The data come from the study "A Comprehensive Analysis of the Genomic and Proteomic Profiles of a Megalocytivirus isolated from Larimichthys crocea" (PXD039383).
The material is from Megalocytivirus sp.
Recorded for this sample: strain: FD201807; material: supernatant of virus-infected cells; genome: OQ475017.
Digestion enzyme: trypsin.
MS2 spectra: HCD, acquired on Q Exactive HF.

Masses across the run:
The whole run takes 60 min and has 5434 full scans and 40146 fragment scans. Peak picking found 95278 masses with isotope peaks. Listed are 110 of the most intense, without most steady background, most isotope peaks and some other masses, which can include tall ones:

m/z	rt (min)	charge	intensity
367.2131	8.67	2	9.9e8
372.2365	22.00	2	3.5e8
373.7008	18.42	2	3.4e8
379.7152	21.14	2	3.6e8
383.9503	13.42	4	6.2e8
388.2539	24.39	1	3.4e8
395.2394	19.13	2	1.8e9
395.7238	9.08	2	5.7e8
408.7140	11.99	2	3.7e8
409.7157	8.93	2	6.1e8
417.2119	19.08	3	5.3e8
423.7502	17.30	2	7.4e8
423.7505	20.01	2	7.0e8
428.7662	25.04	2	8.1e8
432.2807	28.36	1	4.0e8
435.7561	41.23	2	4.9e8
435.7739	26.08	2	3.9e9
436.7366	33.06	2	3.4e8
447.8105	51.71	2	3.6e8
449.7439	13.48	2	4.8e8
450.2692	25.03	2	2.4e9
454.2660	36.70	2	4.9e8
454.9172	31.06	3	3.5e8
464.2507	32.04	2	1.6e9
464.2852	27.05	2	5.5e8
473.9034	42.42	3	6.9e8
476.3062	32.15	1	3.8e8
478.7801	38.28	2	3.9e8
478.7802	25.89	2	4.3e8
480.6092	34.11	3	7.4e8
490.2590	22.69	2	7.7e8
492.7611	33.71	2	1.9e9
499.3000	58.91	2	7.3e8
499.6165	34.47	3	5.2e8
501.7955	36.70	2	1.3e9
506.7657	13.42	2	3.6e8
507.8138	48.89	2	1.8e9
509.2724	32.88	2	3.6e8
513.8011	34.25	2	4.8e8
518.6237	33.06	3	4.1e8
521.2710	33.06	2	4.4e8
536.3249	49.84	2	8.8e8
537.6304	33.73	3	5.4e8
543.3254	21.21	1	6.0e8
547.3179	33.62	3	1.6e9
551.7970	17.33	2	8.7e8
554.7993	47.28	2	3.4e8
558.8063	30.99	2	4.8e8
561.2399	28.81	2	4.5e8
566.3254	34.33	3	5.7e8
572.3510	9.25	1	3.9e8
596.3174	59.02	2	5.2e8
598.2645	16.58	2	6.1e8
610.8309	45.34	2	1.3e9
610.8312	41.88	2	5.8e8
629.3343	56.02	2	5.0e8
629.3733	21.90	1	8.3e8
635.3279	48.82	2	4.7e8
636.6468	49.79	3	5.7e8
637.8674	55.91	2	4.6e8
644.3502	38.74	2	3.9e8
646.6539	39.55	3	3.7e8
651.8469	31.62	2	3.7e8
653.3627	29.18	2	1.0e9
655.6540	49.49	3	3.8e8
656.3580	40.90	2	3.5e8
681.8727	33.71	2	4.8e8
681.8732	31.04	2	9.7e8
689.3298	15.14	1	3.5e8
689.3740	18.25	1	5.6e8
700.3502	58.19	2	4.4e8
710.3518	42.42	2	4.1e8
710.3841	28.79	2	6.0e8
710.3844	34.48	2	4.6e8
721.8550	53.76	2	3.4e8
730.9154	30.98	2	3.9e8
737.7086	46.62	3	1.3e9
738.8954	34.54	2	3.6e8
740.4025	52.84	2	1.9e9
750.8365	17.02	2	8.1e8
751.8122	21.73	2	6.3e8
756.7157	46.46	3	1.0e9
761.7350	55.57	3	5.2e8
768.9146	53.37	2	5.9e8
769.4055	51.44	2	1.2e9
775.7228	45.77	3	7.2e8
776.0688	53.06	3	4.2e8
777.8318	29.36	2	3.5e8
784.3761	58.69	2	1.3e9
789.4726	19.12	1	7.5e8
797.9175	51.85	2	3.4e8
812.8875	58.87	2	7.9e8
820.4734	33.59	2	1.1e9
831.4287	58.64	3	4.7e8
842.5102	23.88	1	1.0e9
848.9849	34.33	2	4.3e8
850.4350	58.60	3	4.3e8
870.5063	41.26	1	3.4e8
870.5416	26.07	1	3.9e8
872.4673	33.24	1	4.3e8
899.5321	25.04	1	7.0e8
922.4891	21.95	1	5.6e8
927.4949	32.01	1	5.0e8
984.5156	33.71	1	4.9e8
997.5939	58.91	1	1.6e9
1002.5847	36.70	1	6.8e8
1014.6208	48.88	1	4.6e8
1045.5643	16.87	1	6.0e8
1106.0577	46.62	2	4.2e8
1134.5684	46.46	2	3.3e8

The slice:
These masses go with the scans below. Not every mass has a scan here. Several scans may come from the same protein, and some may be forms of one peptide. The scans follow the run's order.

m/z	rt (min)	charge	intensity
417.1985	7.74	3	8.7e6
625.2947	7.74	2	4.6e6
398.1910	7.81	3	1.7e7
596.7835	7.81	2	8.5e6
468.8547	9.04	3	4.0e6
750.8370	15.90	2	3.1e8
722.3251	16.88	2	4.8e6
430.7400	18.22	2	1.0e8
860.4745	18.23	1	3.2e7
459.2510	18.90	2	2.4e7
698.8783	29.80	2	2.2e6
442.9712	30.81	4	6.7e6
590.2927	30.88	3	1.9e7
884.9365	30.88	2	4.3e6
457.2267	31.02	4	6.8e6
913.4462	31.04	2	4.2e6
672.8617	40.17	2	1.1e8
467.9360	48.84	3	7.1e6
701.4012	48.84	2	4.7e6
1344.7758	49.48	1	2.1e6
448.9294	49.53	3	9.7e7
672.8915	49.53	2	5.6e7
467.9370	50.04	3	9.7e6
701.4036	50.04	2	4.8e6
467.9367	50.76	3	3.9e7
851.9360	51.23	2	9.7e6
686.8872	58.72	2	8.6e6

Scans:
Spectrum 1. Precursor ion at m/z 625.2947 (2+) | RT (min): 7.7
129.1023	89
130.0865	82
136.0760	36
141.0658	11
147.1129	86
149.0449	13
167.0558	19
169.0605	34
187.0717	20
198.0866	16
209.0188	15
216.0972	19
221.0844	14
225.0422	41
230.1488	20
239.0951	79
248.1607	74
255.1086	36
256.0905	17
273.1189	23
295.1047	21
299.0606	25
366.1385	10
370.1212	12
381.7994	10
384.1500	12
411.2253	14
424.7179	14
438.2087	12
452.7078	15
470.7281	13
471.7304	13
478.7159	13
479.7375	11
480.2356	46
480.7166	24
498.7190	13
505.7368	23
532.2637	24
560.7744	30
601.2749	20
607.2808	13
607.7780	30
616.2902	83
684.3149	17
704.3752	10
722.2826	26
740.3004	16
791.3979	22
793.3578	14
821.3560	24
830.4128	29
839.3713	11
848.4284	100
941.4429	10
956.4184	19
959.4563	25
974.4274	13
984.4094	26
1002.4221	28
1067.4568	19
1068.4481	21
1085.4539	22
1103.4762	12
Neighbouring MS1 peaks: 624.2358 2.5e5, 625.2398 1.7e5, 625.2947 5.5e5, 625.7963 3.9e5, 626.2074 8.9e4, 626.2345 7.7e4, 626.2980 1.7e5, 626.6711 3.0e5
Putative peptide: EGSQGSH(+57.02)VYTK 90%
Ion assignments:
y7+	848.4284
y1-H2O+	129.1023
y1+	147.1129
p-H2O++	616.2902
y1-NH3+	130.0865
y2+	248.1607
y8-NH3++	480.2356
int(GSQ-H2O)	255.1086
imm Y	136.0760
b2-H2O+	169.0605
y10++	560.7744
y7-H2O+	830.4128
b9+	1002.4221
b7-H2O+	722.2826
y8-NH3+	959.4563
y9++	532.2637
b8-H2O+	821.3560
int(GSQ)	273.1189
y2-H2O+	230.1488
b2+	187.0717
int(SQ)	216.0972
b3-H2O+	256.0905
b7+	740.3004
int(SQ-H2O)	198.0866
y3+	411.2253
y7++	424.7179
b10+	1103.4762
int(GSH(+57.02)V)	438.2087
b4-H2O+	384.1500
b8+	839.3713
y8-H2O++	479.7375
y5+	704.3752

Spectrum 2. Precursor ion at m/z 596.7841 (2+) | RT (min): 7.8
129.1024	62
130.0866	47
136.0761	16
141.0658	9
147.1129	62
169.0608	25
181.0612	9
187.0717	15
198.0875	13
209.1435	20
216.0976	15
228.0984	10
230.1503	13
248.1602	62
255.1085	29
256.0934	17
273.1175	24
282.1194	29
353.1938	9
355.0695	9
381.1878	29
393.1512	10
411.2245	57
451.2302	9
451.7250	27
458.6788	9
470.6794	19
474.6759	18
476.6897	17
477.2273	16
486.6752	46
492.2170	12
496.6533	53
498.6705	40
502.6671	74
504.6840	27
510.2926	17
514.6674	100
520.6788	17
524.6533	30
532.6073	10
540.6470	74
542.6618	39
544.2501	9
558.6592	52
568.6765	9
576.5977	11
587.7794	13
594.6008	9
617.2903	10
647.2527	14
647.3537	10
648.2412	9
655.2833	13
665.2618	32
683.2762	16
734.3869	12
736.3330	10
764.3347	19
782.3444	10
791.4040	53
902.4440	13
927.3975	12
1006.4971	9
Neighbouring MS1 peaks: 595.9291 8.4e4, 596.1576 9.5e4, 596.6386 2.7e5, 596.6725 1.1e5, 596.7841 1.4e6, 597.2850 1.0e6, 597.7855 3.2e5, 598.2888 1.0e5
Against scan 1, the neutral mass is about 57.02 Da lighter. The peaks in common include that scan's b2+, y1+, y2+ and y3+. Moved by the same mass: that scan's b7+ to 683.2762, b8+ to 782.3444, y5+ to 647.3537, y7+ to 791.4040.
Putative peptide: EGSQGSHVYTK 99%
Ion assignments:
y1+	147.1129
y1-H2O+	129.1024
y2+	248.1602
y3+	411.2245
y7+	791.4040
y1-NH3+	130.0866
b7-H2O+	665.2618
int(GSQ-H2O)	255.1085
int(GSHV)	381.1878
int(GSH)	282.1194
y8-NH3++	451.7250
b2-H2O+	169.0608
int(GSQ)	273.1175
b8-H2O+	764.3347
y4+	510.2926
b3-H2O+	256.0934
imm Y	136.0761
b7+	683.2762
b2+	187.0717
y8-NH3+	902.4440
a7+	655.2833
p-H2O++	587.7794
y2-H2O+	230.1503
y6+	734.3869
b9-H2O+	927.3975
b8+	782.3444
y5+	647.3537
y9+	1006.4971
y8-H2O++	451.2302

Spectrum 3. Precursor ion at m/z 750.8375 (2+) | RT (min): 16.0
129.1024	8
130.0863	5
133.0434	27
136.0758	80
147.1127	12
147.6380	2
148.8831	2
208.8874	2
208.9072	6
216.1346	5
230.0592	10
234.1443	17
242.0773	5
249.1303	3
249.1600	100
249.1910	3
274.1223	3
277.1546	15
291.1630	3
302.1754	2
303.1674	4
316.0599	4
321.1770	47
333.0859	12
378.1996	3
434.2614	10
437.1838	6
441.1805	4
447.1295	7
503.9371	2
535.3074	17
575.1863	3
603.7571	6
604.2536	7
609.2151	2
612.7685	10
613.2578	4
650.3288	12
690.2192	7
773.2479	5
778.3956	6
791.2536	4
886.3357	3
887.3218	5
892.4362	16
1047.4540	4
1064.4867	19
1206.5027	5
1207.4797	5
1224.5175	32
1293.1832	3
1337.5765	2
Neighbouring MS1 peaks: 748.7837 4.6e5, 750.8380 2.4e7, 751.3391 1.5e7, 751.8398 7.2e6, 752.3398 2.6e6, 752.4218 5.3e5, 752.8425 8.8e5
Putative peptide: YIC(+57.02)D(+57.02)NQDTISSK 90%
Ion assignments:
a2+	249.1600
imm Y	136.0758
y3+	321.1770
y10+	1224.5175
imm C(cam)	133.0434
y9+	1064.4867
y5+	535.3074
y2+	234.1443
y8+	892.4362
b2+	277.1546
int(C(+57.02)D(+57.02))	333.0859
y1+	147.1127
y6+	650.3288
y4+	434.2614
y10++	612.7685
y1-H2O+	129.1024
int(C(+57.02)D(+57.02)N)	447.1295
y10-NH3++	604.2536
y7+	778.3956
b3+	437.1838
y10-H2O++	603.7571
y1-NH3+	130.0863
y10-H2O+	1206.5027
y2-H2O+	216.1346
y10-NH3+	1207.4797
y3-H2O+	303.1674
y9-NH3+	1047.4540
int(C(+57.02)D(+57.02)NQ)	575.1863
int(IC(+57.02))	274.1223

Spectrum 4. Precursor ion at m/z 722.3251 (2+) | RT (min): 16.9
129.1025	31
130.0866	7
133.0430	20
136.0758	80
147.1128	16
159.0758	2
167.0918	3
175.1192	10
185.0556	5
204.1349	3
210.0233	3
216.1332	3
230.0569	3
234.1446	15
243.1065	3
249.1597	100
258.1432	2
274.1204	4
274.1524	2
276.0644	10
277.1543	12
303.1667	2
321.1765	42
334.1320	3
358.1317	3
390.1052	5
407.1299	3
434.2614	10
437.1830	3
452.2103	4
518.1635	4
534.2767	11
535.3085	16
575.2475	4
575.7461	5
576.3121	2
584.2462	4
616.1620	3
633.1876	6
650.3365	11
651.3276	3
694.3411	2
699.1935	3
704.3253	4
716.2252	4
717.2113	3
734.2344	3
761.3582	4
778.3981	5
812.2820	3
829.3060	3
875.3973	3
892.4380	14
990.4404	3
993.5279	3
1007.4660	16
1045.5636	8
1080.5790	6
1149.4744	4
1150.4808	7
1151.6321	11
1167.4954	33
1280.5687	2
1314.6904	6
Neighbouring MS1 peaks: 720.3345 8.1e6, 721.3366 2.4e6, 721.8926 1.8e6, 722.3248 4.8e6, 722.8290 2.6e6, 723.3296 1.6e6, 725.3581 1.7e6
Relative to scan 3, the neutral mass is about 57.02 Da lighter. The peaks in common include scan 3's y1+, y2+, y3+, y4+, y5+, y6+, y7+ and y8+. Moved by the same mass, divided by the ion's charge: scan 3's y9+ to 1007.4660, y10+ to 1167.4954, y10++ to 584.2462.
Putative peptide: YIC(+57.02)DNQDTISSK 99%
Ion assignments:
a2+	249.1597
imm Y	136.0758
y3+	321.1765
y10+	1167.4954
y1-H2O+	129.1025
imm C(cam)	133.0430
y5+	535.3085
y9+	1007.4660
y1+	147.1128
y2+	234.1446
y8+	892.4380
b2+	277.1543
y6+	650.3365
int(C(+57.02)D)	276.0644
y4+	434.2614
y1-NH3+	130.0866
y7+	778.3981
int(C(+57.02)DN)	390.1052
y10-H2O++ iso1	575.7461
y10-H2O++	575.2475
y10-H2O+	1149.4744
int(C(+57.02)DNQ)	518.1635
y10++	584.2462
int(IC(+57.02))	274.1204
b3+	437.1830
y9-NH3+	990.4404
y2-H2O+	216.1332
int(NQ)	243.1065
y3-H2O+	303.1667
y11+	1280.5687

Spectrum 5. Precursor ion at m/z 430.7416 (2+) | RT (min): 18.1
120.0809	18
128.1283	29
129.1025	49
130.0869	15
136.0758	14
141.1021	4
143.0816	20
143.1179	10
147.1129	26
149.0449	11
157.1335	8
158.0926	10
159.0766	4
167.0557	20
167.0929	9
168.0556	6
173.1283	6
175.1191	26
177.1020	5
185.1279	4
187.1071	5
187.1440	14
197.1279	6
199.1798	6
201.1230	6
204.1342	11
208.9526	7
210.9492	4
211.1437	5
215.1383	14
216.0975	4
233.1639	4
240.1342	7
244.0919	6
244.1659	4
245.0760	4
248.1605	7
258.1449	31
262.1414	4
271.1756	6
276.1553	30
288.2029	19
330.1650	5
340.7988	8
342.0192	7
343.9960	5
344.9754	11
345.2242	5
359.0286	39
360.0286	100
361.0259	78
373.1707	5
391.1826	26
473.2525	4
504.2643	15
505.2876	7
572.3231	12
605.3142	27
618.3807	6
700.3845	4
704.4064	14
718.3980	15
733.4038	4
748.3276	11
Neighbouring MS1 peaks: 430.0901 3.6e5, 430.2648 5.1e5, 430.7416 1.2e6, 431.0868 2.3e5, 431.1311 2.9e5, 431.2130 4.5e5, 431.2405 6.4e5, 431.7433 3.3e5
Putative peptide: AALTIDEK 99%
Ion assignments:
y1-H2O+	129.1025
y2-H2O+	258.1449
y2+	276.1553
y5+	605.3142
y3+	391.1826
y1+	147.1129
b2+	143.0816
y1-NH3+	130.0869
y4+	504.2643
y6+	718.3980
y3-H2O+	373.1707
int(TID)	330.1650
y6-H2O+	700.3845

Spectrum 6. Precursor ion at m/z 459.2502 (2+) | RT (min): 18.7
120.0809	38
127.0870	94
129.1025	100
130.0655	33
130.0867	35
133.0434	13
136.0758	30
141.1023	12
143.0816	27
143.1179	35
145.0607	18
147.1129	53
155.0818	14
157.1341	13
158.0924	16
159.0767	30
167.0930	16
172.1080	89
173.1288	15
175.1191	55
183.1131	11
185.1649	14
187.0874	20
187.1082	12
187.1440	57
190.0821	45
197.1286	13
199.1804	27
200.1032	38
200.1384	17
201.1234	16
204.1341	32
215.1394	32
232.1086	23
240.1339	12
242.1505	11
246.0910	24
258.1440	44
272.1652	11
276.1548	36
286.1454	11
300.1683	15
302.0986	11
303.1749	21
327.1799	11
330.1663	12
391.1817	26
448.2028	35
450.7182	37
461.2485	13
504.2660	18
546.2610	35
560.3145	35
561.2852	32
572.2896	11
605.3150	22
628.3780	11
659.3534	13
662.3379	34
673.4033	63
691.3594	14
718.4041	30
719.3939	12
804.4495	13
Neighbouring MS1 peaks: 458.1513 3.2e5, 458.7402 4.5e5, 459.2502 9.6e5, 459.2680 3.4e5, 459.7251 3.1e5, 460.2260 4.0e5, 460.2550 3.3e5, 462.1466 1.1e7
Compared with scan 5, the neutral mass is about 57.02 Da heavier. Shared peaks include scan 5's y1+, y2+, y3+, y4+, y5+ and y6+. Shifted by that mass: scan 5's b2+ to 200.1032.
Putative peptide: (+57.02)-AALTIDEK 70%
Ion assignments:
y1-H2O+	129.1025
a2+	172.1080
y1+	147.1129
y2-H2O+	258.1440
b2+	200.1032
y2+	276.1548
y1-NH3+	130.0867
y6+	718.4041
y3+	391.1817
y5+	605.3150
y4+	504.2660
int(TID)	330.1663

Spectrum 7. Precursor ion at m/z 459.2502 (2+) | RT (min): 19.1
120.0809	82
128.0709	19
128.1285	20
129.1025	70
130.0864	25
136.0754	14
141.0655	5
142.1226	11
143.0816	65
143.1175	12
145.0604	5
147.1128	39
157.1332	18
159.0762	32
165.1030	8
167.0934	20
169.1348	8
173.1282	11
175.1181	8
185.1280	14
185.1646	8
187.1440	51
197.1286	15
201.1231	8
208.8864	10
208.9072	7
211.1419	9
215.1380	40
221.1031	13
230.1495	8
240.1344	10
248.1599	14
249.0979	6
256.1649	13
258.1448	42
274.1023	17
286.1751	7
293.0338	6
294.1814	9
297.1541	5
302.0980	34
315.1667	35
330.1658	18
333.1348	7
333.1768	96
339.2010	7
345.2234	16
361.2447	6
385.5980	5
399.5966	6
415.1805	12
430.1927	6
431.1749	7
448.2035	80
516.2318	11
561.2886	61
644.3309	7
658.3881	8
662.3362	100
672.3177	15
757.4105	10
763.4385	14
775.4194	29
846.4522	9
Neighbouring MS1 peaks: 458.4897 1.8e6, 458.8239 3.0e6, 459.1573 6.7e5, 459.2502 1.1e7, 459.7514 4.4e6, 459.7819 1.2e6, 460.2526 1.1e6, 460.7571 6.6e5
Relative to scan 5, this peptide measures about 57.02 Da heavier. Shared peaks include that scan's b2+ and y1+. Moved by the same mass: that scan's y2+ to 333.1768, y3+ to 448.2035, y4+ to 561.2886, y5+ to 662.3362, y6+ to 775.4194.
Putative peptide: AALTIDE(+57.02)K 75%
Ion assignments:
y5+	662.3362
y2+	333.1768
y3+	448.2035
y1-H2O+	129.1025
b2+	143.0816
y4+	561.2886
int(LT-CO)	187.1440
int(LT)	215.1380
y1+	147.1128
y2-H2O+	315.1667
int(DE(+57.02))	302.0980
y6+	775.4194
y1-NH3+	130.0864
int(TID)	330.1658
int(AL-CO)	157.1332
int(DE(+57.02)-CO)	274.1023
int(LT-H2O)	197.1286
int(AL)	185.1280
b3+	256.1649
int(IDE(+57.02))	415.1805
int(TIDE(+57.02))	516.2318
y6-H2O+	757.4105
y7+	846.4522
b4-H2O+	339.2010
y5-H2O+	644.3309
int(ALT)	286.1751
y3-NH3+	431.1749
y3-H2O+	430.1927

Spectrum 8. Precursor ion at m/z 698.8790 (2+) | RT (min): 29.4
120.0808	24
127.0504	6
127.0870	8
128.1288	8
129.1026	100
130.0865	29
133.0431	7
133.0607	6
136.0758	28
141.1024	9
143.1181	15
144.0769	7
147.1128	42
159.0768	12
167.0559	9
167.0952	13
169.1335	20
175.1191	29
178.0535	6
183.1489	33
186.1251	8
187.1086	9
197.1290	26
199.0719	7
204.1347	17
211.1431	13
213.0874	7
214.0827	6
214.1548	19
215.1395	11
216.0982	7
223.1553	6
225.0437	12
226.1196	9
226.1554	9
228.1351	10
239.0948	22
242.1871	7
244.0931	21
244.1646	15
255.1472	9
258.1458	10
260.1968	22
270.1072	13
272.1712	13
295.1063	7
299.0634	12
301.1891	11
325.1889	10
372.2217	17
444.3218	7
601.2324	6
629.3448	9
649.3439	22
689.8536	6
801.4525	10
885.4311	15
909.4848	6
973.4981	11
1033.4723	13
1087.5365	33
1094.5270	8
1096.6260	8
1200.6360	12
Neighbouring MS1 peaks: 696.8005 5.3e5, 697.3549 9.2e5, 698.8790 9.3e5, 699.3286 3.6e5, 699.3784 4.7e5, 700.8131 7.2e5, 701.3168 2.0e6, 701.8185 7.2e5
Putative peptide: VPIND(+57.02)GNGEAILK 55%; VPINDGNGE(+57.02)AILK 15%
Ion assignments (top candidate):
y1-H2O+	129.1026
y1+	147.1128
y10+	1087.5365
y1-NH3+	130.0865
b2+	197.1290
y12++	649.3439
y2+	260.1968
a2+	169.1335
y11+	1200.6360
y9+	973.4981
int(PIN)	325.1889
y8+	801.4525
y2-H2O+	242.1871
y4+	444.3218

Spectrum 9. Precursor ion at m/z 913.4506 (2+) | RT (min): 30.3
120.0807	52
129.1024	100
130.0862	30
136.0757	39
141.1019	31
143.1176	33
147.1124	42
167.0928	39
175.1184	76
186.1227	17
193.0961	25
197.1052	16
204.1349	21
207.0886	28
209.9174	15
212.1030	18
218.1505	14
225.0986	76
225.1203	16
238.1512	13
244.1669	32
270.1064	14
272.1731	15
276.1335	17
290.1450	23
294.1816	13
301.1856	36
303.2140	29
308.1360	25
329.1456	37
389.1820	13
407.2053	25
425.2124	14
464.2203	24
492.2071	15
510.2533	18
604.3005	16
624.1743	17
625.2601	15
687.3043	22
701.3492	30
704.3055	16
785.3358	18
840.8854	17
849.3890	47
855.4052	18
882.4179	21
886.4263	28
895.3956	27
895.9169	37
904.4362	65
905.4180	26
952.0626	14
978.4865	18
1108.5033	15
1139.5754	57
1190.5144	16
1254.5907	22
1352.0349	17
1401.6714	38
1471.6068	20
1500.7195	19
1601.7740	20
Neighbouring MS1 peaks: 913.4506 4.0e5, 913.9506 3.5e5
Putative peptide: HSTVFDNLPNPED(+57.02)RK 45%; HSTVFDNLPNPE(+57.02)DRK 30%
Ion assignments (top candidate):
y1-H2O+	129.1024
b2+	225.0986
p-H2O++	904.4362
y9+	1139.5754
imm F	120.0807
y1+	147.1124
y11+	1401.6714
y1-NH3+	130.0862
y5+	701.3492
y2+	303.2140
b2-H2O+	207.0886
b3-H2O+	308.1360
b4-H2O+	407.2053
y10+	1254.5907
b6+	687.3043
y13+	1601.7740
y12+	1500.7195
y4+	604.3005
a2+	197.1052
b10-NH3+	1108.5033
b4+	425.2124

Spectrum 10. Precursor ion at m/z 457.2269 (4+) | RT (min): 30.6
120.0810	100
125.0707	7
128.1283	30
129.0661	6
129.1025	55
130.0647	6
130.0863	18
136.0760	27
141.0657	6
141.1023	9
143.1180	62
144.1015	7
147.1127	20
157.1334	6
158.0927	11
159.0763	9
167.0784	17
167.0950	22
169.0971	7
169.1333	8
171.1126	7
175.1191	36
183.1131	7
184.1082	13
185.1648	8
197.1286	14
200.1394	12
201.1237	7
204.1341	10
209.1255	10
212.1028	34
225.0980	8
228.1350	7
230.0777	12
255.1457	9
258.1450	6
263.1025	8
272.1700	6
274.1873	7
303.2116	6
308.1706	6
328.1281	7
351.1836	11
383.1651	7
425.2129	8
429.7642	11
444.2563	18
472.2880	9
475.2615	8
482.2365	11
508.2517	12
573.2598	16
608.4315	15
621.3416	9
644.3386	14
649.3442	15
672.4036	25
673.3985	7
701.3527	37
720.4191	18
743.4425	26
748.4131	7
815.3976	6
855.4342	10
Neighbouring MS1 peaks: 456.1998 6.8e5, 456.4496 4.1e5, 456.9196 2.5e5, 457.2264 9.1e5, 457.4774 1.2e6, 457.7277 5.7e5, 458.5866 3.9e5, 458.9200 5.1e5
Putative peptide: HSTVFDNLPNPED(+57.02)RK 70%
Ion assignments:
imm F	120.0810
y1-H2O+	129.1025
y5+	701.3527
y1+	147.1127
y1-NH3+	130.0863
y5++	351.1836
b2+	225.0980
y3+	475.2615
b4+	425.2129
y6+	815.3976
y2+	303.2116

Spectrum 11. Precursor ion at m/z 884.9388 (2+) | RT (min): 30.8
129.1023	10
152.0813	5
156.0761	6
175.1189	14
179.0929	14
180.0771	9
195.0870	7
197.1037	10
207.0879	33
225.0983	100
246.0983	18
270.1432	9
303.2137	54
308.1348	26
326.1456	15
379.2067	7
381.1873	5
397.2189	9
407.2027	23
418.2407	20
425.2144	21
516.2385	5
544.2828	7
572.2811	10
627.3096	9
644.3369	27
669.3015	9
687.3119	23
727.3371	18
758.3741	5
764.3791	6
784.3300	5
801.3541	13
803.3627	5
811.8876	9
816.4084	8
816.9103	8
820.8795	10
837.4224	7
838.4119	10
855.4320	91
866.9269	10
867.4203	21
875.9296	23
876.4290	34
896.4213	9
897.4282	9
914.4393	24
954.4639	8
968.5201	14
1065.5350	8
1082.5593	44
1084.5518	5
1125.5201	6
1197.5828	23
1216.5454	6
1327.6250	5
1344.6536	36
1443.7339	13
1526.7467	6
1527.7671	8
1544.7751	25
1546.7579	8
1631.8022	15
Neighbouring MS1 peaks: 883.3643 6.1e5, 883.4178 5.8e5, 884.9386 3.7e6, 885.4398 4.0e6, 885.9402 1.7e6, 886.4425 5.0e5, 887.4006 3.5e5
Putative peptide: HSTVFDNLPNPEDRK 99%
Ion assignments:
b2+	225.0983
y7+	855.4320
y2+	303.2137
y9+	1082.5593
y11+	1344.6536
p-NH3++	876.4290
b2-H2O+	207.0879
y5+	644.3369
b3-H2O+	308.1348
y13+	1544.7751
b8+	914.4393
p-H2O++	875.9296
b6+	687.3119
y10+	1197.5828
b4-H2O+	407.2027
b4+	425.2144
y3+	418.2407
y14+	1631.8022
b3+	326.1456
y8+	968.5201
y12+	1443.7339
b7+	801.3541
y1-H2O+	129.1023
a2+	197.1037
b5+	572.2811
y7-NH3+	838.4119
a4+	397.2189
b8-H2O+ iso1	897.4282
y5-NH3+	627.3096
b8-H2O+	896.4213
b6-H2O+	669.3015
b14++	811.8876
y14++ iso1	816.9103
y9-NH3+	1065.5350
y14++	816.4084
y7-H2O+	837.4224
b10+	1125.5201
y13-H2O+	1526.7467
y13-NH3++	764.3791
y11-NH3+	1327.6250
y6+	758.3741
b7-NH3+	784.3300
b14-NH3++	803.3627

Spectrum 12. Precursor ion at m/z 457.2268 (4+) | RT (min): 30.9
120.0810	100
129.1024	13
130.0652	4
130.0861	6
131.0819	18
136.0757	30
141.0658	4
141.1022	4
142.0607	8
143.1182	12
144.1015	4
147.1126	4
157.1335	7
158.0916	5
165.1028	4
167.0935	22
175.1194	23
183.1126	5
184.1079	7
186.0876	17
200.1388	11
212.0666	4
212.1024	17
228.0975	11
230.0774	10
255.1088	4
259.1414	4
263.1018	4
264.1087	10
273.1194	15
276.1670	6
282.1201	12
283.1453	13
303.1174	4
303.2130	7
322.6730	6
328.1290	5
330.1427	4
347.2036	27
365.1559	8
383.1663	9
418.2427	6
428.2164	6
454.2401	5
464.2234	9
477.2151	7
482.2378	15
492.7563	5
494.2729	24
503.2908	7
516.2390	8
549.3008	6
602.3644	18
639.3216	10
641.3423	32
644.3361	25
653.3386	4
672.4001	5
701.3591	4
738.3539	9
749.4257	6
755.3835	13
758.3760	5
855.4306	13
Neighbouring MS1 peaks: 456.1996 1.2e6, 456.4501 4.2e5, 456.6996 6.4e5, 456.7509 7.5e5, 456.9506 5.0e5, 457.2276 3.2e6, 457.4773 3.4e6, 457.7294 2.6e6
Putative peptide: (+57.02)-HSTVFDNLPNPEDRK 45%; H(+57.02)STVFDNLPNPEDRK 30%
Ion assignments (top candidate):
imm F	120.0810
y5+	644.3361
a1+	167.0935
b4+	482.2378
y1-H2O+	129.1024
y7+	855.4306
b2+	282.1201
b2-H2O+	264.1087
b4-H2O+	464.2234
b3+	383.1663
b3-H2O+	365.1559
y2+	303.2130
y5++	322.6730
y7++	428.2164
y1-NH3+	130.0861
y3+	418.2427
y6+	758.3760
a4+	454.2401
y1+	147.1126

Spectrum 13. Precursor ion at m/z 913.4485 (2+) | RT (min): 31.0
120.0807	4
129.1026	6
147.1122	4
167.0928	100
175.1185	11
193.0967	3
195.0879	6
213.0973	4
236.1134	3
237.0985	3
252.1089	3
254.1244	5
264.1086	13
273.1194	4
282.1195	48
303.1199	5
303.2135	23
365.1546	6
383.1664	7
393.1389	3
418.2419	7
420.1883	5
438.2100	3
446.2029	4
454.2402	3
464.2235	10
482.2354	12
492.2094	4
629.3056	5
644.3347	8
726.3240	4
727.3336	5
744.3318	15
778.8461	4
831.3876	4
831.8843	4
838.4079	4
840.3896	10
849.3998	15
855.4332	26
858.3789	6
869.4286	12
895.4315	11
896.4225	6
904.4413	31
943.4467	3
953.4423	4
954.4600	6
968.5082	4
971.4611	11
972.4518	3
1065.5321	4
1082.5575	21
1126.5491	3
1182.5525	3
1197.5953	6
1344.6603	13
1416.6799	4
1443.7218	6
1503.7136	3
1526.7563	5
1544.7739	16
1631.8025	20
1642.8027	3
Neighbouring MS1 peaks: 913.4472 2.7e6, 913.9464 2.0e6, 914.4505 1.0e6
Against scan 11, this peptide measures about 57.02 Da heavier. Recurring here: that scan's y7+, y8+, y9+, y10+, y11+, y12+, y13+ and y14+. Moved by the same mass: that scan's b2+ to 282.1195, b3+ to 383.1664, b4+ to 482.2354, b5+ to 629.3056, b6+ to 744.3318.
Putative peptide: H(+57.02)STVFDNLPNPEDRK 80%; (+57.02)-HSTVFDNLPNPEDRK 10%
Ion assignments (top candidate):
a1+	167.0928
b2+	282.1195
p-H2O++	904.4413
y7+	855.4332
y2+	303.2135
y9+	1082.5575
y14+	1631.8025
y13+	1544.7739
b6+	744.3318
y11+	1344.6603
b2-H2O+	264.1086
b4+	482.2354
b8+	971.4611
b14++	840.3896
b4-H2O+	464.2235
y5+	644.3347
y3+	418.2419
b3+	383.1664
b3-H2O+	365.1546
y12+	1443.7218
b7+	858.3789
y1-H2O+	129.1026
y10+	1197.5953
a2+	254.1244
y13-H2O+	1526.7563
b5+	629.3056
b8-H2O+	953.4423
b14-NH3++	831.8843
y1+	147.1122
b6-H2O+	726.3240
y8+	968.5082
y7-NH3+	838.4079
y9-NH3+	1065.5321
b14-H2O++	831.3876
imm F	120.0807
b10+	1182.5525
a4+	454.2402

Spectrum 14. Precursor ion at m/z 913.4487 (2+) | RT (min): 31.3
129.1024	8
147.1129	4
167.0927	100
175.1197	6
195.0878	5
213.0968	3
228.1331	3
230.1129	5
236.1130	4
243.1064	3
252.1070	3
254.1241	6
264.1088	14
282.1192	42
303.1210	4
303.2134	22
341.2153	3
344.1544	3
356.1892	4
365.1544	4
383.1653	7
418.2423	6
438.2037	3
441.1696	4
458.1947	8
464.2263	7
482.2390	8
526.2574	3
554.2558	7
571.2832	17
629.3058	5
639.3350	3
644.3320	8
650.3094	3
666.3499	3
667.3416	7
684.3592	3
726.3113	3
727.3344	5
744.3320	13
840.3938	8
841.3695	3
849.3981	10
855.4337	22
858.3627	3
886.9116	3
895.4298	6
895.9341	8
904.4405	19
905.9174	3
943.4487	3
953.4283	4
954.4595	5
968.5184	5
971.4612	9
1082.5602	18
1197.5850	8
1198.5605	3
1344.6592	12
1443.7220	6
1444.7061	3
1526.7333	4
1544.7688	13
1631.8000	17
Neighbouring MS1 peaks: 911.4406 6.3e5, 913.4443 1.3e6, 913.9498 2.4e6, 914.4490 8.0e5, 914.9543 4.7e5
Compared with scan 11, this peptide measures about 57.02 Da heavier. Recurring here: that scan's y7+, y8+, y9+, y10+, y11+, y12+, y13+ and y14+. Moved by the same mass: scan 11's b2+ to 282.1192, b3+ to 383.1653, b4+ to 482.2390, b5+ to 629.3058, b6+ to 744.3320.
Putative peptide: H(+57.02)STVFDNLPNPEDRK 65%; (+57.02)-HSTVFDNLPNPEDRK 25%
Ion assignments (top candidate):
a1+	167.0927
b2+	282.1192
y2+	303.2134
y7+	855.4337
p-H2O++	904.4405
y9+	1082.5602
y14+	1631.8000
b2-H2O+	264.1088
y13+	1544.7688
b6+	744.3320
y11+	1344.6592
b8+	971.4612
b4+	482.2390
y10+	1197.5850
b14++	840.3938
y1-H2O+	129.1024
y5+	644.3320
b3+	383.1653
b4-H2O+	464.2263
y3+	418.2423
y12+	1443.7220
a2+	254.1241
y8+	968.5184
b5+	629.3058
y1+	147.1129
b3-H2O+	365.1544
b6-H2O+	726.3113
int(NL)	228.1331

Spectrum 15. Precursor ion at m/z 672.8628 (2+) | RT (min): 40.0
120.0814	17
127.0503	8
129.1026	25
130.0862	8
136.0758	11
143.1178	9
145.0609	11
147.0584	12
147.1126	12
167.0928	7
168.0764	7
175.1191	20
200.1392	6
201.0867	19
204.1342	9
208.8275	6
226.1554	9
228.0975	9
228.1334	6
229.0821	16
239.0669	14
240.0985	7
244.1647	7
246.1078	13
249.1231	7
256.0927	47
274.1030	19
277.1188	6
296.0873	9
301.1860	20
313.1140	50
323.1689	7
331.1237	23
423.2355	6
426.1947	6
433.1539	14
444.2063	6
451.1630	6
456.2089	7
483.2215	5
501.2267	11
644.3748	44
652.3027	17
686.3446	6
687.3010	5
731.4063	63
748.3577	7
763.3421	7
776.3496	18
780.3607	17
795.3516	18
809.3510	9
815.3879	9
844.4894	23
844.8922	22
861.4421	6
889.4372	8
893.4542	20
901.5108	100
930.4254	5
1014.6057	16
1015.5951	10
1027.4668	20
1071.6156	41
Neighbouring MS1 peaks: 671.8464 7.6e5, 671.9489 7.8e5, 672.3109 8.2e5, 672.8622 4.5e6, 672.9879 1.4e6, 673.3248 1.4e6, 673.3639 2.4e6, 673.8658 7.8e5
Putative peptide: D(+57.02)TGLGLSPTASLR 55%; (+57.02)-DTGLGLSPTASLR 15%
Ion assignments (top candidate):
y9+	901.5108
y7+	731.4063
b3-H2O+	313.1140
b2-H2O+	256.0927
y6+	644.3748
y11+	1071.6156
y8+	844.4894
b3+	331.1237
y1+	175.1191
b2+	274.1030
y10+	1014.6057
a2+	246.1078
a1+	145.0609
b5+	501.2267
b4-H2O+	426.1947
b4+	444.2063
int(GLG)	228.1334
b5-H2O+	483.2215

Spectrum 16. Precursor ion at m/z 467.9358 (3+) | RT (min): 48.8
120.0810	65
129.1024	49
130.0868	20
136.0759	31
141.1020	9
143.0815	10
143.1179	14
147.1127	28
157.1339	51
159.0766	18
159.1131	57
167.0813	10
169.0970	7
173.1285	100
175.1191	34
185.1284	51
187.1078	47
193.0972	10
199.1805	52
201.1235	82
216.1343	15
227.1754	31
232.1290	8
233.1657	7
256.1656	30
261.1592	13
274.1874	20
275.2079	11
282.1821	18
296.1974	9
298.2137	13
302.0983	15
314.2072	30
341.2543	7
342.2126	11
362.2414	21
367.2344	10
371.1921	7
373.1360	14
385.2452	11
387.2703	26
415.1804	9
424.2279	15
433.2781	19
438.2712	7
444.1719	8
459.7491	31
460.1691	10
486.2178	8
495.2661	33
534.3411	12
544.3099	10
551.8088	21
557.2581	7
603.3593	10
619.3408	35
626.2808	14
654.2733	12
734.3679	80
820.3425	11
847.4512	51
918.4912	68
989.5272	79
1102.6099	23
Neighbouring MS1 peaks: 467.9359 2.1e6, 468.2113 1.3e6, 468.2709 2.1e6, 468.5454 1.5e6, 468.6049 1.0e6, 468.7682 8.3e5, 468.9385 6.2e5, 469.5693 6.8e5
Putative peptide: VSILAAIDE(+57.02)ASKK 60%; VSILAAID(+57.02)EASKK 15%
Ion assignments (top candidate):
int(SI-CO)	173.1285
int(SI)	201.1235
y6+	734.3679
y9+	989.5272
y8+	918.4912
a2+	159.1131
int(IL-CO)	199.1805
int(LA-CO)	157.1339
y7+	847.4512
int(LA)	185.1284
y1-H2O+	129.1024
b2+	187.1078
y5+	619.3408
y9++	495.2661
y8++	459.7491
int(IL)	227.1754
int(LAA)	256.1656
int(SIL)	314.2072
y1+	147.1127
y10+	1102.6099
y3+	362.2414
y10++	551.8088
y1-NH3+	130.0868
y4+	433.2781
b3-H2O+	282.1821
int(AS)	159.0766
int(SK)	216.1343
y7++	424.2279
int(DE(+57.02))	302.0983
int(DE(+57.02)A)	373.1360
int(ILA)	298.2137
y2+	275.2079
int(SILA)	385.2452
int(DE(+57.02)AS)	460.1691
int(AA)	143.0815
int(IDE(+57.02))	415.1804
int(SIL-H2O)	296.1974
int(AIDE(+57.02))	486.2178
int(AAID)	371.1921
b2-H2O+	169.0970

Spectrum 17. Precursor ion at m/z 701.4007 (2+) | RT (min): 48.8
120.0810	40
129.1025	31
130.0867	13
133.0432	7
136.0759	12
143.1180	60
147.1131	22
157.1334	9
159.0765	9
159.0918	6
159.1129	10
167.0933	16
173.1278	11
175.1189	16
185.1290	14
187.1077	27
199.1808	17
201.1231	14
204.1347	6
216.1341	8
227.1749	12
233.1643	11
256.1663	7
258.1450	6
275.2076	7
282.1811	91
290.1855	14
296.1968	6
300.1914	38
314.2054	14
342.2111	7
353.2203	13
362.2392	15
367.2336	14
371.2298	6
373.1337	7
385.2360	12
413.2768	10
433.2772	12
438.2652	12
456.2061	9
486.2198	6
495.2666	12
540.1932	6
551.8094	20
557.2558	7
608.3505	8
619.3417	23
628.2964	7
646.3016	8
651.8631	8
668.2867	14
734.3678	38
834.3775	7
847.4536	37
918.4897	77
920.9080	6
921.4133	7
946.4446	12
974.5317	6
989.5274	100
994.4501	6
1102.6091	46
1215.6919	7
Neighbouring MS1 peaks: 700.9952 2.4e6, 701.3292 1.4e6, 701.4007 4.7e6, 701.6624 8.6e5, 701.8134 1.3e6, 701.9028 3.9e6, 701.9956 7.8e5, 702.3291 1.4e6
Putative peptide: VSILAAIDE(+57.02)ASKK 75%
Ion assignments:
y9+	989.5274
b3-H2O+	282.1811
y8+	918.4897
y10+	1102.6091
b3+	300.1914
y6+	734.3678
y7+	847.4536
y1-H2O+	129.1025
b2+	187.1077
y5+	619.3417
y1+	147.1131
y10++	551.8094
int(IL-CO)	199.1808
y3+	362.2392
int(SIL)	314.2054
int(SI)	201.1231
int(LA)	185.1290
y1-NH3+	130.0867
y9++	495.2666
int(IL)	227.1749
y4+	433.2772
int(SI-CO)	173.1278
b4+	413.2768
a2+	159.1129
int(AS)	159.0765
int(LA-CO)	157.1334
y12++	651.8631
int(SK)	216.1341
y11++	608.3505
y2+	275.2076
int(LAA)	256.1663
int(DE(+57.02)A)	373.1337
y11+	1215.6919
int(SIL-H2O)	296.1968
int(AIDE(+57.02))	486.2198

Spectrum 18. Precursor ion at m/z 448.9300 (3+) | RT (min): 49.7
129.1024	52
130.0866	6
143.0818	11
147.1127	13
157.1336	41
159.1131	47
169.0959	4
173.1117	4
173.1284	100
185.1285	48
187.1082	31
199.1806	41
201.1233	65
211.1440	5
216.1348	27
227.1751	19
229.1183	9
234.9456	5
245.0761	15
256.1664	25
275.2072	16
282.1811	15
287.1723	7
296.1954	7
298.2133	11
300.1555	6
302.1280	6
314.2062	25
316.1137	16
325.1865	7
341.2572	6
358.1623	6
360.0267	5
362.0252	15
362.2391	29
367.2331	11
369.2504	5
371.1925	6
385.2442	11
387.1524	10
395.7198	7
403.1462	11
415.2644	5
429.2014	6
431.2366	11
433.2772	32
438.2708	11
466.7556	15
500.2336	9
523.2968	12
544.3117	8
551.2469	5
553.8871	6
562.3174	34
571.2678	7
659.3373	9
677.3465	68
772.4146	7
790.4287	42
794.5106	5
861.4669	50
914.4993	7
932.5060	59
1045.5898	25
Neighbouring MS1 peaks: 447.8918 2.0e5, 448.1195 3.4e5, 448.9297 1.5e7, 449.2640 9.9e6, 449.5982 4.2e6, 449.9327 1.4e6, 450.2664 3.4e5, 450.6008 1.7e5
Putative peptide: VSILAAIDEASKK 99%
Ion assignments:
int(SI-CO)	173.1284
y6+	677.3465
int(SI)	201.1233
y9+	932.5060
y1-H2O+	129.1024
y8+	861.4669
int(LA)	185.1285
a2+	159.1131
y7+	790.4287
int(LA-CO)	157.1336
int(IL-CO)	199.1806
y5+	562.3174
y4+	433.2772
b2+	187.1082
y3+	362.2391
int(SK)	216.1348
int(LAA)	256.1664
y10+	1045.5898
int(SIL)	314.2062
int(IL)	227.1751
y2+	275.2072
int(DEA)	316.1137
y9++	466.7556
int(DE)	245.0761
b3-H2O+	282.1811
y1+	147.1127
y10++	523.2968
int(AA)	143.0818
int(DEAS)	403.1462
int(SILA)	385.2442
int(ILA)	298.2133
y8++	431.2366
int(ID)	229.1183
y6-H2O+	659.3373
y5-H2O+	544.3117
y7++	395.7198
int(SIL-H2O)	296.1954
int(ASK)	287.1723
y7-H2O+	772.4146
y9-H2O+	914.4993
int(AAID)	371.1925
int(AID)	300.1555
y1-NH3+	130.0866
int(IDE)	358.1623
y4-H2O+	415.2644
int(ILAA)	369.2504
y3-NH3++	173.1117
b2-H2O+	169.0959

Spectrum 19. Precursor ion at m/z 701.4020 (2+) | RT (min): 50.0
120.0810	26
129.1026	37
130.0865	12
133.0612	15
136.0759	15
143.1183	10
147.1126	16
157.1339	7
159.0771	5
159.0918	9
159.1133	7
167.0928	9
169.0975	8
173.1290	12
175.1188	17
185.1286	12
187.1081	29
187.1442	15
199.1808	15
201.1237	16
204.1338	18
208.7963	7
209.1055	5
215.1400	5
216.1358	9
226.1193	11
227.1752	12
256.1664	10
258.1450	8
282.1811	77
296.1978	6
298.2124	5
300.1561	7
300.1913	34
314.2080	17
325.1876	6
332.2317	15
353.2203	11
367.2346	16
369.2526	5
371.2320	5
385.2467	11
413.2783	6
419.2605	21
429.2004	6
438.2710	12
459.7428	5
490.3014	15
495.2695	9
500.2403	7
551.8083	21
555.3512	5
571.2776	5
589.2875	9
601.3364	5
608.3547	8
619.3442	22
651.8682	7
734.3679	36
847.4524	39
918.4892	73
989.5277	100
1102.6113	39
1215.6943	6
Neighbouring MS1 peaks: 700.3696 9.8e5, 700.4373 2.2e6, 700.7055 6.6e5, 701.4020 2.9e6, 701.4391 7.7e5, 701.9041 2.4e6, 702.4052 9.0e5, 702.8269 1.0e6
Compared with scan 18, the neutral mass is about 57.02 Da heavier. Shared peaks include scan 18's b2+ and y1+. Moved by the same mass: scan 18's y2+ to 332.2317, y3+ to 419.2605, y4+ to 490.3014, y5+ to 619.3442, y6+ to 734.3679.
Putative peptide: VSILAAIDEASK(+57.02)K 75%
Ion assignments:
y9+	989.5277
b3-H2O+	282.1811
y8+	918.4892
y10+	1102.6113
y7+	847.4524
y1-H2O+	129.1026
y6+	734.3679
b3+	300.1913
b2+	187.1081
y5+	619.3442
y3+	419.2605
y10++	551.8083
int(SIL)	314.2080
y1+	147.1126
int(SI)	201.1237
y4+	490.3014
y2+	332.2317
int(IL-CO)	199.1808
int(SI-CO)	173.1290
int(IL)	227.1752
int(LA)	185.1286
y1-NH3+	130.0865
int(SILA)	385.2467
int(LAA)	256.1664
y9++	495.2695
y11++	608.3547
b2-H2O+	169.0975
int(LA-CO)	157.1339
int(AID)	300.1561
a2+	159.1133
y12++	651.8682
y11+	1215.6943
int(SIL-H2O)	296.1978
b4+	413.2783
int(AIDE)	429.2004
int(AS)	159.0771
int(ILAA)	369.2526
b6+	555.3512
y5-H2O+	601.3364
y8++	459.7428
int(ILA)	298.2124

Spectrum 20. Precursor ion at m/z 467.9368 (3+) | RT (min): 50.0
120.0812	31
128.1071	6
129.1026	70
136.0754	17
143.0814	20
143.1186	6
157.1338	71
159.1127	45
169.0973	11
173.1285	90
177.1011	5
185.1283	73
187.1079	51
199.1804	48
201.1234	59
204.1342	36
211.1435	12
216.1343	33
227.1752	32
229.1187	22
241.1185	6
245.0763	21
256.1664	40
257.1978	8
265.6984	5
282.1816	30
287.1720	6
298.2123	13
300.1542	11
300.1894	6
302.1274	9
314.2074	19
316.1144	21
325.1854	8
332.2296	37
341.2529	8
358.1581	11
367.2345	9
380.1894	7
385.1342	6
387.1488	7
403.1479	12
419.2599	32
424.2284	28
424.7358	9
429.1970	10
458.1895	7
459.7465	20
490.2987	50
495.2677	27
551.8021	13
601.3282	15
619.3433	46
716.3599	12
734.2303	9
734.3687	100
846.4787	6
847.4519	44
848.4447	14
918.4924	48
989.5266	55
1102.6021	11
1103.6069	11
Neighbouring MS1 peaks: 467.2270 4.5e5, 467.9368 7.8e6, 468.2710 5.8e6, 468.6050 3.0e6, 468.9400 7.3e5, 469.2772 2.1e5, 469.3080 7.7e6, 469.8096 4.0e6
Putative peptide: VSILAAIDEASKK(+57.02) 40%; VSILAAIDEASK(+57.02)K 35%
Ion assignments (top candidate):
y6+	734.3687
int(SI-CO)	173.1285
int(LA)	185.1283
int(LA-CO)	157.1338
int(SI)	201.1234
y9+	989.5266
b2+	187.1079
y4+	490.2987
int(IL-CO)	199.1804
y8+	918.4924
y5+	619.3433
a2+	159.1127
y7+	847.4519
int(LAA)	256.1664
y2+	332.2296
y1+	204.1342
int(SK)	216.1343
y3+	419.2599
int(IL)	227.1752
b3-H2O+	282.1816
y7++	424.2284
y9++	495.2677
int(ID)	229.1187
int(DEA)	316.1144
int(DE)	245.0763
y8++	459.7465
int(AA)	143.0814
int(SIL)	314.2074
y5-H2O+	601.3282
int(ILA)	298.2123
y10++	551.8021
y6-H2O+	716.3599
int(DEAS)	403.1479
y10+ iso1	1103.6069
y10+	1102.6021
int(AID)	300.1542
b2-H2O+	169.0973
int(IDE)	358.1581
int(AIDE)	429.1970
b3+	300.1894
int(ASK)	287.1720

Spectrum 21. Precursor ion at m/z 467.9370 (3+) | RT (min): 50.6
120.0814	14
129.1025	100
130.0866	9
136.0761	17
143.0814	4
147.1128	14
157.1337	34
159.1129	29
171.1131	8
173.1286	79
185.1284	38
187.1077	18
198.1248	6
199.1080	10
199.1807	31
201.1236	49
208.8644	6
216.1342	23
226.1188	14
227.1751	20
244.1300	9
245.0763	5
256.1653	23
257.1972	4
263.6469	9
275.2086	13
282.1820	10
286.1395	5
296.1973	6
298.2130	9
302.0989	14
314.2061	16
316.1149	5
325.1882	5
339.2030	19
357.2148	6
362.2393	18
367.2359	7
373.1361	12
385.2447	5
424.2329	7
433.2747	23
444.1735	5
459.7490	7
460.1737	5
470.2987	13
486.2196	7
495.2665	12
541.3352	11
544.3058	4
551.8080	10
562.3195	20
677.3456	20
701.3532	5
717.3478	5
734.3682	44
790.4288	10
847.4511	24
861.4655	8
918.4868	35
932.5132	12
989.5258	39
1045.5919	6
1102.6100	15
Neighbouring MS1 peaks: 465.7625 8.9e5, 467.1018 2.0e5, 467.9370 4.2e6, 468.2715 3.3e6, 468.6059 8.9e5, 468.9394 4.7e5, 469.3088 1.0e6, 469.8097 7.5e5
Against scan 18, this peptide measures about 57.02 Da heavier. Recurring here: that scan's b2+, y1+, y2+, y3+, y4+ and y5+. Moved by the same mass, divided by the ion's charge: that scan's y6+ to 734.3682, y7+ to 847.4511, y7++ to 424.2329, y8+ to 918.4868, y8++ to 459.7490.
Putative peptide: VSILAAID(+57.02)EASKK 75%
Ion assignments:
y1-H2O+	129.1025
y6+	734.3682
y9+	989.5258
y8+	918.4868
a2+	159.1129
y7+	847.4511
int(LAA)	256.1653
y4+	433.2747
y5+	562.3195
b2+	187.1077
y3+	362.2393
int(SIL)	314.2061
y10+	1102.6100
y1+	147.1128
y2+	275.2086
y9++	495.2665
int(D(+57.02)EA)	373.1361
b3-H2O+	282.1820
y10++	551.8080
int(ILA)	298.2130
y1-NH3+	130.0866
y7++	424.2329
y8++	459.7490
int(AID(+57.02)E)	486.2196
int(SIL-H2O)	296.1973
int(SILA)	385.2447
y6-NH3+	717.3478
y5-H2O+	544.3058
y2-H2O+	257.1972

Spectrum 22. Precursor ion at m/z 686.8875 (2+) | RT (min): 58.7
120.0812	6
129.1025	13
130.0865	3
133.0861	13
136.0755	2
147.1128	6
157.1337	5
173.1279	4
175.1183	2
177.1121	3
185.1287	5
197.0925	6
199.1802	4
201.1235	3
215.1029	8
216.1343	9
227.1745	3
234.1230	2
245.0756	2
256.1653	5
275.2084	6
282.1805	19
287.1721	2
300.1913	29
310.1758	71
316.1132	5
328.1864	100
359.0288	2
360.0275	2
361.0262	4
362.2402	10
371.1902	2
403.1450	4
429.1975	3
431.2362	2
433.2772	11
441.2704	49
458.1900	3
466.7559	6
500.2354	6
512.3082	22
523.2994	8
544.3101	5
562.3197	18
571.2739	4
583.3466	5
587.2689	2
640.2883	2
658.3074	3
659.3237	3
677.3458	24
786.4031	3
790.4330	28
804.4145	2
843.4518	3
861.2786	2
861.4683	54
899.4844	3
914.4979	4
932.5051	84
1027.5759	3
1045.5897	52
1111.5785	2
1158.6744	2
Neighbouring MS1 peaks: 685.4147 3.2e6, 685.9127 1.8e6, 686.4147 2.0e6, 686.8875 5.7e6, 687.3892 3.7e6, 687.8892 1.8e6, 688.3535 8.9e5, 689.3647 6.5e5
Against scan 18, this peptide measures about 27.99 Da heavier. The peaks in common include scan 18's y6+, y7+, y8+, y8++, y9+, y9++, y10+ and y10++. Moved by the same mass: that scan's b2+ to 215.1029.
Putative peptide: (+27.99)-VSILAAIDEASKK 90%
Ion assignments:
b3+	328.1864
y9+	932.5051
b3-H2O+	310.1758
y8+	861.4683
y10+	1045.5897
b4+	441.2704
a3+	300.1913
y7+	790.4330
y6+	677.3458
b5+	512.3082
y5+	562.3197
y1-H2O+	129.1025
y4+	433.2772
y3+	362.2402
int(SK)	216.1343
b2+	215.1029
y10++	523.2994
y2+	275.2084
y1+	147.1128
b2-H2O+	197.0925
y9++	466.7559
int(LA)	185.1287
b6+	583.3466
int(DEA)	316.1132
int(LA-CO)	157.1337
y5-H2O+	544.3101
int(LAA)	256.1653
y9-H2O+	914.4979
int(DEAS)	403.1450
int(IL-CO)	199.1802
int(SI-CO)	173.1279
int(SI)	201.1235
int(AIDE)	429.1975
int(IL)	227.1745
y1-NH3+	130.0865
y10-H2O+	1027.5759
y8-H2O+	843.4518
int(AAID)	371.1902
y11+	1158.6744
int(DE)	245.0756
y8++	431.2362
int(ASK)	287.1721

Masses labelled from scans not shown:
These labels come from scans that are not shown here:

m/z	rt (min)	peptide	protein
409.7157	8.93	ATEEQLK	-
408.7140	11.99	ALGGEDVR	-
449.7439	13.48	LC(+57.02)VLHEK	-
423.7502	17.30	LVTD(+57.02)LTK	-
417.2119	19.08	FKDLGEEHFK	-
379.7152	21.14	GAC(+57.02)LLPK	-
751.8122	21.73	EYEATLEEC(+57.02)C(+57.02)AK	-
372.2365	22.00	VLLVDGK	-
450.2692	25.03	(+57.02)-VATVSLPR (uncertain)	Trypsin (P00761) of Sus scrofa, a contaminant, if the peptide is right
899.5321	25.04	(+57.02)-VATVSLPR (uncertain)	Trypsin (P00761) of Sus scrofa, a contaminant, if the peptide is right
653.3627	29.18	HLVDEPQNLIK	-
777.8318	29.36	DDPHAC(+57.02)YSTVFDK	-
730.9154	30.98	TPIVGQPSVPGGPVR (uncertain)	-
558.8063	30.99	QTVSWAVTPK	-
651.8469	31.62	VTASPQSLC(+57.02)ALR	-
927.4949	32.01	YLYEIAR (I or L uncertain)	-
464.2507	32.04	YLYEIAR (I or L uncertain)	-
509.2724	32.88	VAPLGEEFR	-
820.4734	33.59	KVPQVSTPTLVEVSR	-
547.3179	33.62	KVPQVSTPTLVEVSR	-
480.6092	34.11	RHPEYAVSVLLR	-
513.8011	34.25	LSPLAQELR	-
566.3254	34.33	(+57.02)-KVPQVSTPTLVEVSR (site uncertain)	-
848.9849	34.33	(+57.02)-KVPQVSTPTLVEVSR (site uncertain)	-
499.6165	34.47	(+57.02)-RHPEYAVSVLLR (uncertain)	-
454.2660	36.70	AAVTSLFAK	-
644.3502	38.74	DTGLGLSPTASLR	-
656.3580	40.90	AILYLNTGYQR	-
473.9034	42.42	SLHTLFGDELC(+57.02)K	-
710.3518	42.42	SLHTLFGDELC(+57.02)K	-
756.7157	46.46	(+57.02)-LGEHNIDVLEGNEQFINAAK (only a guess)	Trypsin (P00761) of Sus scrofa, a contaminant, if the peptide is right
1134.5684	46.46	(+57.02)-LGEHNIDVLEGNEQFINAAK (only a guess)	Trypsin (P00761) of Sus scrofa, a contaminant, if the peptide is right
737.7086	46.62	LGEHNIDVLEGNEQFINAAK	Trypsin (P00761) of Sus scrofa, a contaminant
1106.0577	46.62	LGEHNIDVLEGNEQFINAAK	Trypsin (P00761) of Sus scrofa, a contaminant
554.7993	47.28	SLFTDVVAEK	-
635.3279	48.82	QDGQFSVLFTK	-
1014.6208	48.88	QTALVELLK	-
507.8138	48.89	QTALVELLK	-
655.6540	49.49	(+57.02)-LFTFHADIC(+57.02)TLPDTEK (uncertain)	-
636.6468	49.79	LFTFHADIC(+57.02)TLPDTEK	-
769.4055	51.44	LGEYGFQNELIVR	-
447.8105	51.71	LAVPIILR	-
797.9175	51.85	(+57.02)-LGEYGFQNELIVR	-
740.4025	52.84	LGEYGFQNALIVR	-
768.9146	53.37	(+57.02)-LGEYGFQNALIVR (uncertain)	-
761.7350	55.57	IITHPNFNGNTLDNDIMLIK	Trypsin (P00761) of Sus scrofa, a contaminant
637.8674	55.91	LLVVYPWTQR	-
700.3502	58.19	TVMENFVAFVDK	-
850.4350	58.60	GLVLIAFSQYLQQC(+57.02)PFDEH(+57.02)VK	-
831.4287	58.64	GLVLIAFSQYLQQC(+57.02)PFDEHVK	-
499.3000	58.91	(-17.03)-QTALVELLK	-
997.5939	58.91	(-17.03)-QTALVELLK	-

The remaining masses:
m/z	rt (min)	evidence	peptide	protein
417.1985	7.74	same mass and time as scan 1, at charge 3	EGSQGSH(+57.02)VYTK	-
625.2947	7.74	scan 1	EGSQGSH(+57.02)VYTK	-
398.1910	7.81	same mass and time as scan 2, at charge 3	EGSQGSHVYTK	-
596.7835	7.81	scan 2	EGSQGSHVYTK	-
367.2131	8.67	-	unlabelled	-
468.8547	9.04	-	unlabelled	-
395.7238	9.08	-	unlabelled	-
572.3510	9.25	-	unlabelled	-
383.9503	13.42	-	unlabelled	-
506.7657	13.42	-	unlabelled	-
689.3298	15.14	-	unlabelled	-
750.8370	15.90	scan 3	YIC(+57.02)D(+57.02)NQDTISSK	-
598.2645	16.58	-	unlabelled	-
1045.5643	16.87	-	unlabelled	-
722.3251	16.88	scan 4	YIC(+57.02)DNQDTISSK	-
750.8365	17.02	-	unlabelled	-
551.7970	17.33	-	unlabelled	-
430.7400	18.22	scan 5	AALTIDEK	-
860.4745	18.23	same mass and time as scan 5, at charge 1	AALTIDEK	-
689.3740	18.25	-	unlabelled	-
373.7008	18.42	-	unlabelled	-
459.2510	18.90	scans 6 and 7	AALTIDE(+57.02)K (uncertain)	-
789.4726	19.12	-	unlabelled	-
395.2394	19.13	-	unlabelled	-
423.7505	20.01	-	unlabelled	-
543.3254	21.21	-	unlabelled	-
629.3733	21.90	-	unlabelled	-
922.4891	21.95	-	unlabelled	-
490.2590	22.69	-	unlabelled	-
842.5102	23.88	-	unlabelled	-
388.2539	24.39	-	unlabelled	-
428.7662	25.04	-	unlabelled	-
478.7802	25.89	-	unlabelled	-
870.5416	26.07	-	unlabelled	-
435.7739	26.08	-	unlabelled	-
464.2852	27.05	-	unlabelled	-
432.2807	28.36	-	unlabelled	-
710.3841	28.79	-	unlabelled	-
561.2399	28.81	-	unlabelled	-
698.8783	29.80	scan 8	VPIND(+57.02)GNGEAILK (uncertain)	-
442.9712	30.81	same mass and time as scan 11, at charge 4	HSTVFDNLPNPEDRK	-
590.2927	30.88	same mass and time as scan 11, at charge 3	HSTVFDNLPNPEDRK	-
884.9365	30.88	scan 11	HSTVFDNLPNPEDRK	-
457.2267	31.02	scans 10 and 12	HSTVFDNLPNPED(+57.02)RK (uncertain)	-
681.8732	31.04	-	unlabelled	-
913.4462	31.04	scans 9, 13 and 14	H(+57.02)STVFDNLPNPEDRK (site uncertain)	-
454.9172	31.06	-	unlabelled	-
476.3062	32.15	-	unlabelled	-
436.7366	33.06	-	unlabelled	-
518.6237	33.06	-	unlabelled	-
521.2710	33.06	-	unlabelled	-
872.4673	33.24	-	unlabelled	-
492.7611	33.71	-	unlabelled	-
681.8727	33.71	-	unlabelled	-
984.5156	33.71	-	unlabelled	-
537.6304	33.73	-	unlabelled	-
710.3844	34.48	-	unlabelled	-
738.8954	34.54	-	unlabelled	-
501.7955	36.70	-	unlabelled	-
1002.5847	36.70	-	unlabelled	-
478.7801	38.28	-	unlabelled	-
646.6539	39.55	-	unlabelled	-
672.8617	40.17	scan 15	D(+57.02)TGLGLSPTASLR (uncertain)	-
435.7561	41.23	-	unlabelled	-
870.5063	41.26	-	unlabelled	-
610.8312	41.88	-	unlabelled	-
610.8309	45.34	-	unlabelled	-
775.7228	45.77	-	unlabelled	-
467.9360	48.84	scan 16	VSILAAIDE(+57.02)ASKK (uncertain)	-
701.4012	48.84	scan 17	VSILAAIDE(+57.02)ASKK (uncertain)	-
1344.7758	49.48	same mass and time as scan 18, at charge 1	VSILAAIDEASKK	-
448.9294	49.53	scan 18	VSILAAIDEASKK	-
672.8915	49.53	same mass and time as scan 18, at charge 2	VSILAAIDEASKK	-
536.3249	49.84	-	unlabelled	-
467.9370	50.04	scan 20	VSILAAIDEASKK(+57.02) (only a guess)	-
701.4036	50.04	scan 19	VSILAAIDEASK(+57.02)K (uncertain)	-
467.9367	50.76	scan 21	VSILAAID(+57.02)EASKK (uncertain)	-
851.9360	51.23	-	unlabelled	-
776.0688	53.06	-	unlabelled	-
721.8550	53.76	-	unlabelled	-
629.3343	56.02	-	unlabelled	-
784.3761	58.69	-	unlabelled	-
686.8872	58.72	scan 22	(+27.99)-VSILAAIDEASKK	-
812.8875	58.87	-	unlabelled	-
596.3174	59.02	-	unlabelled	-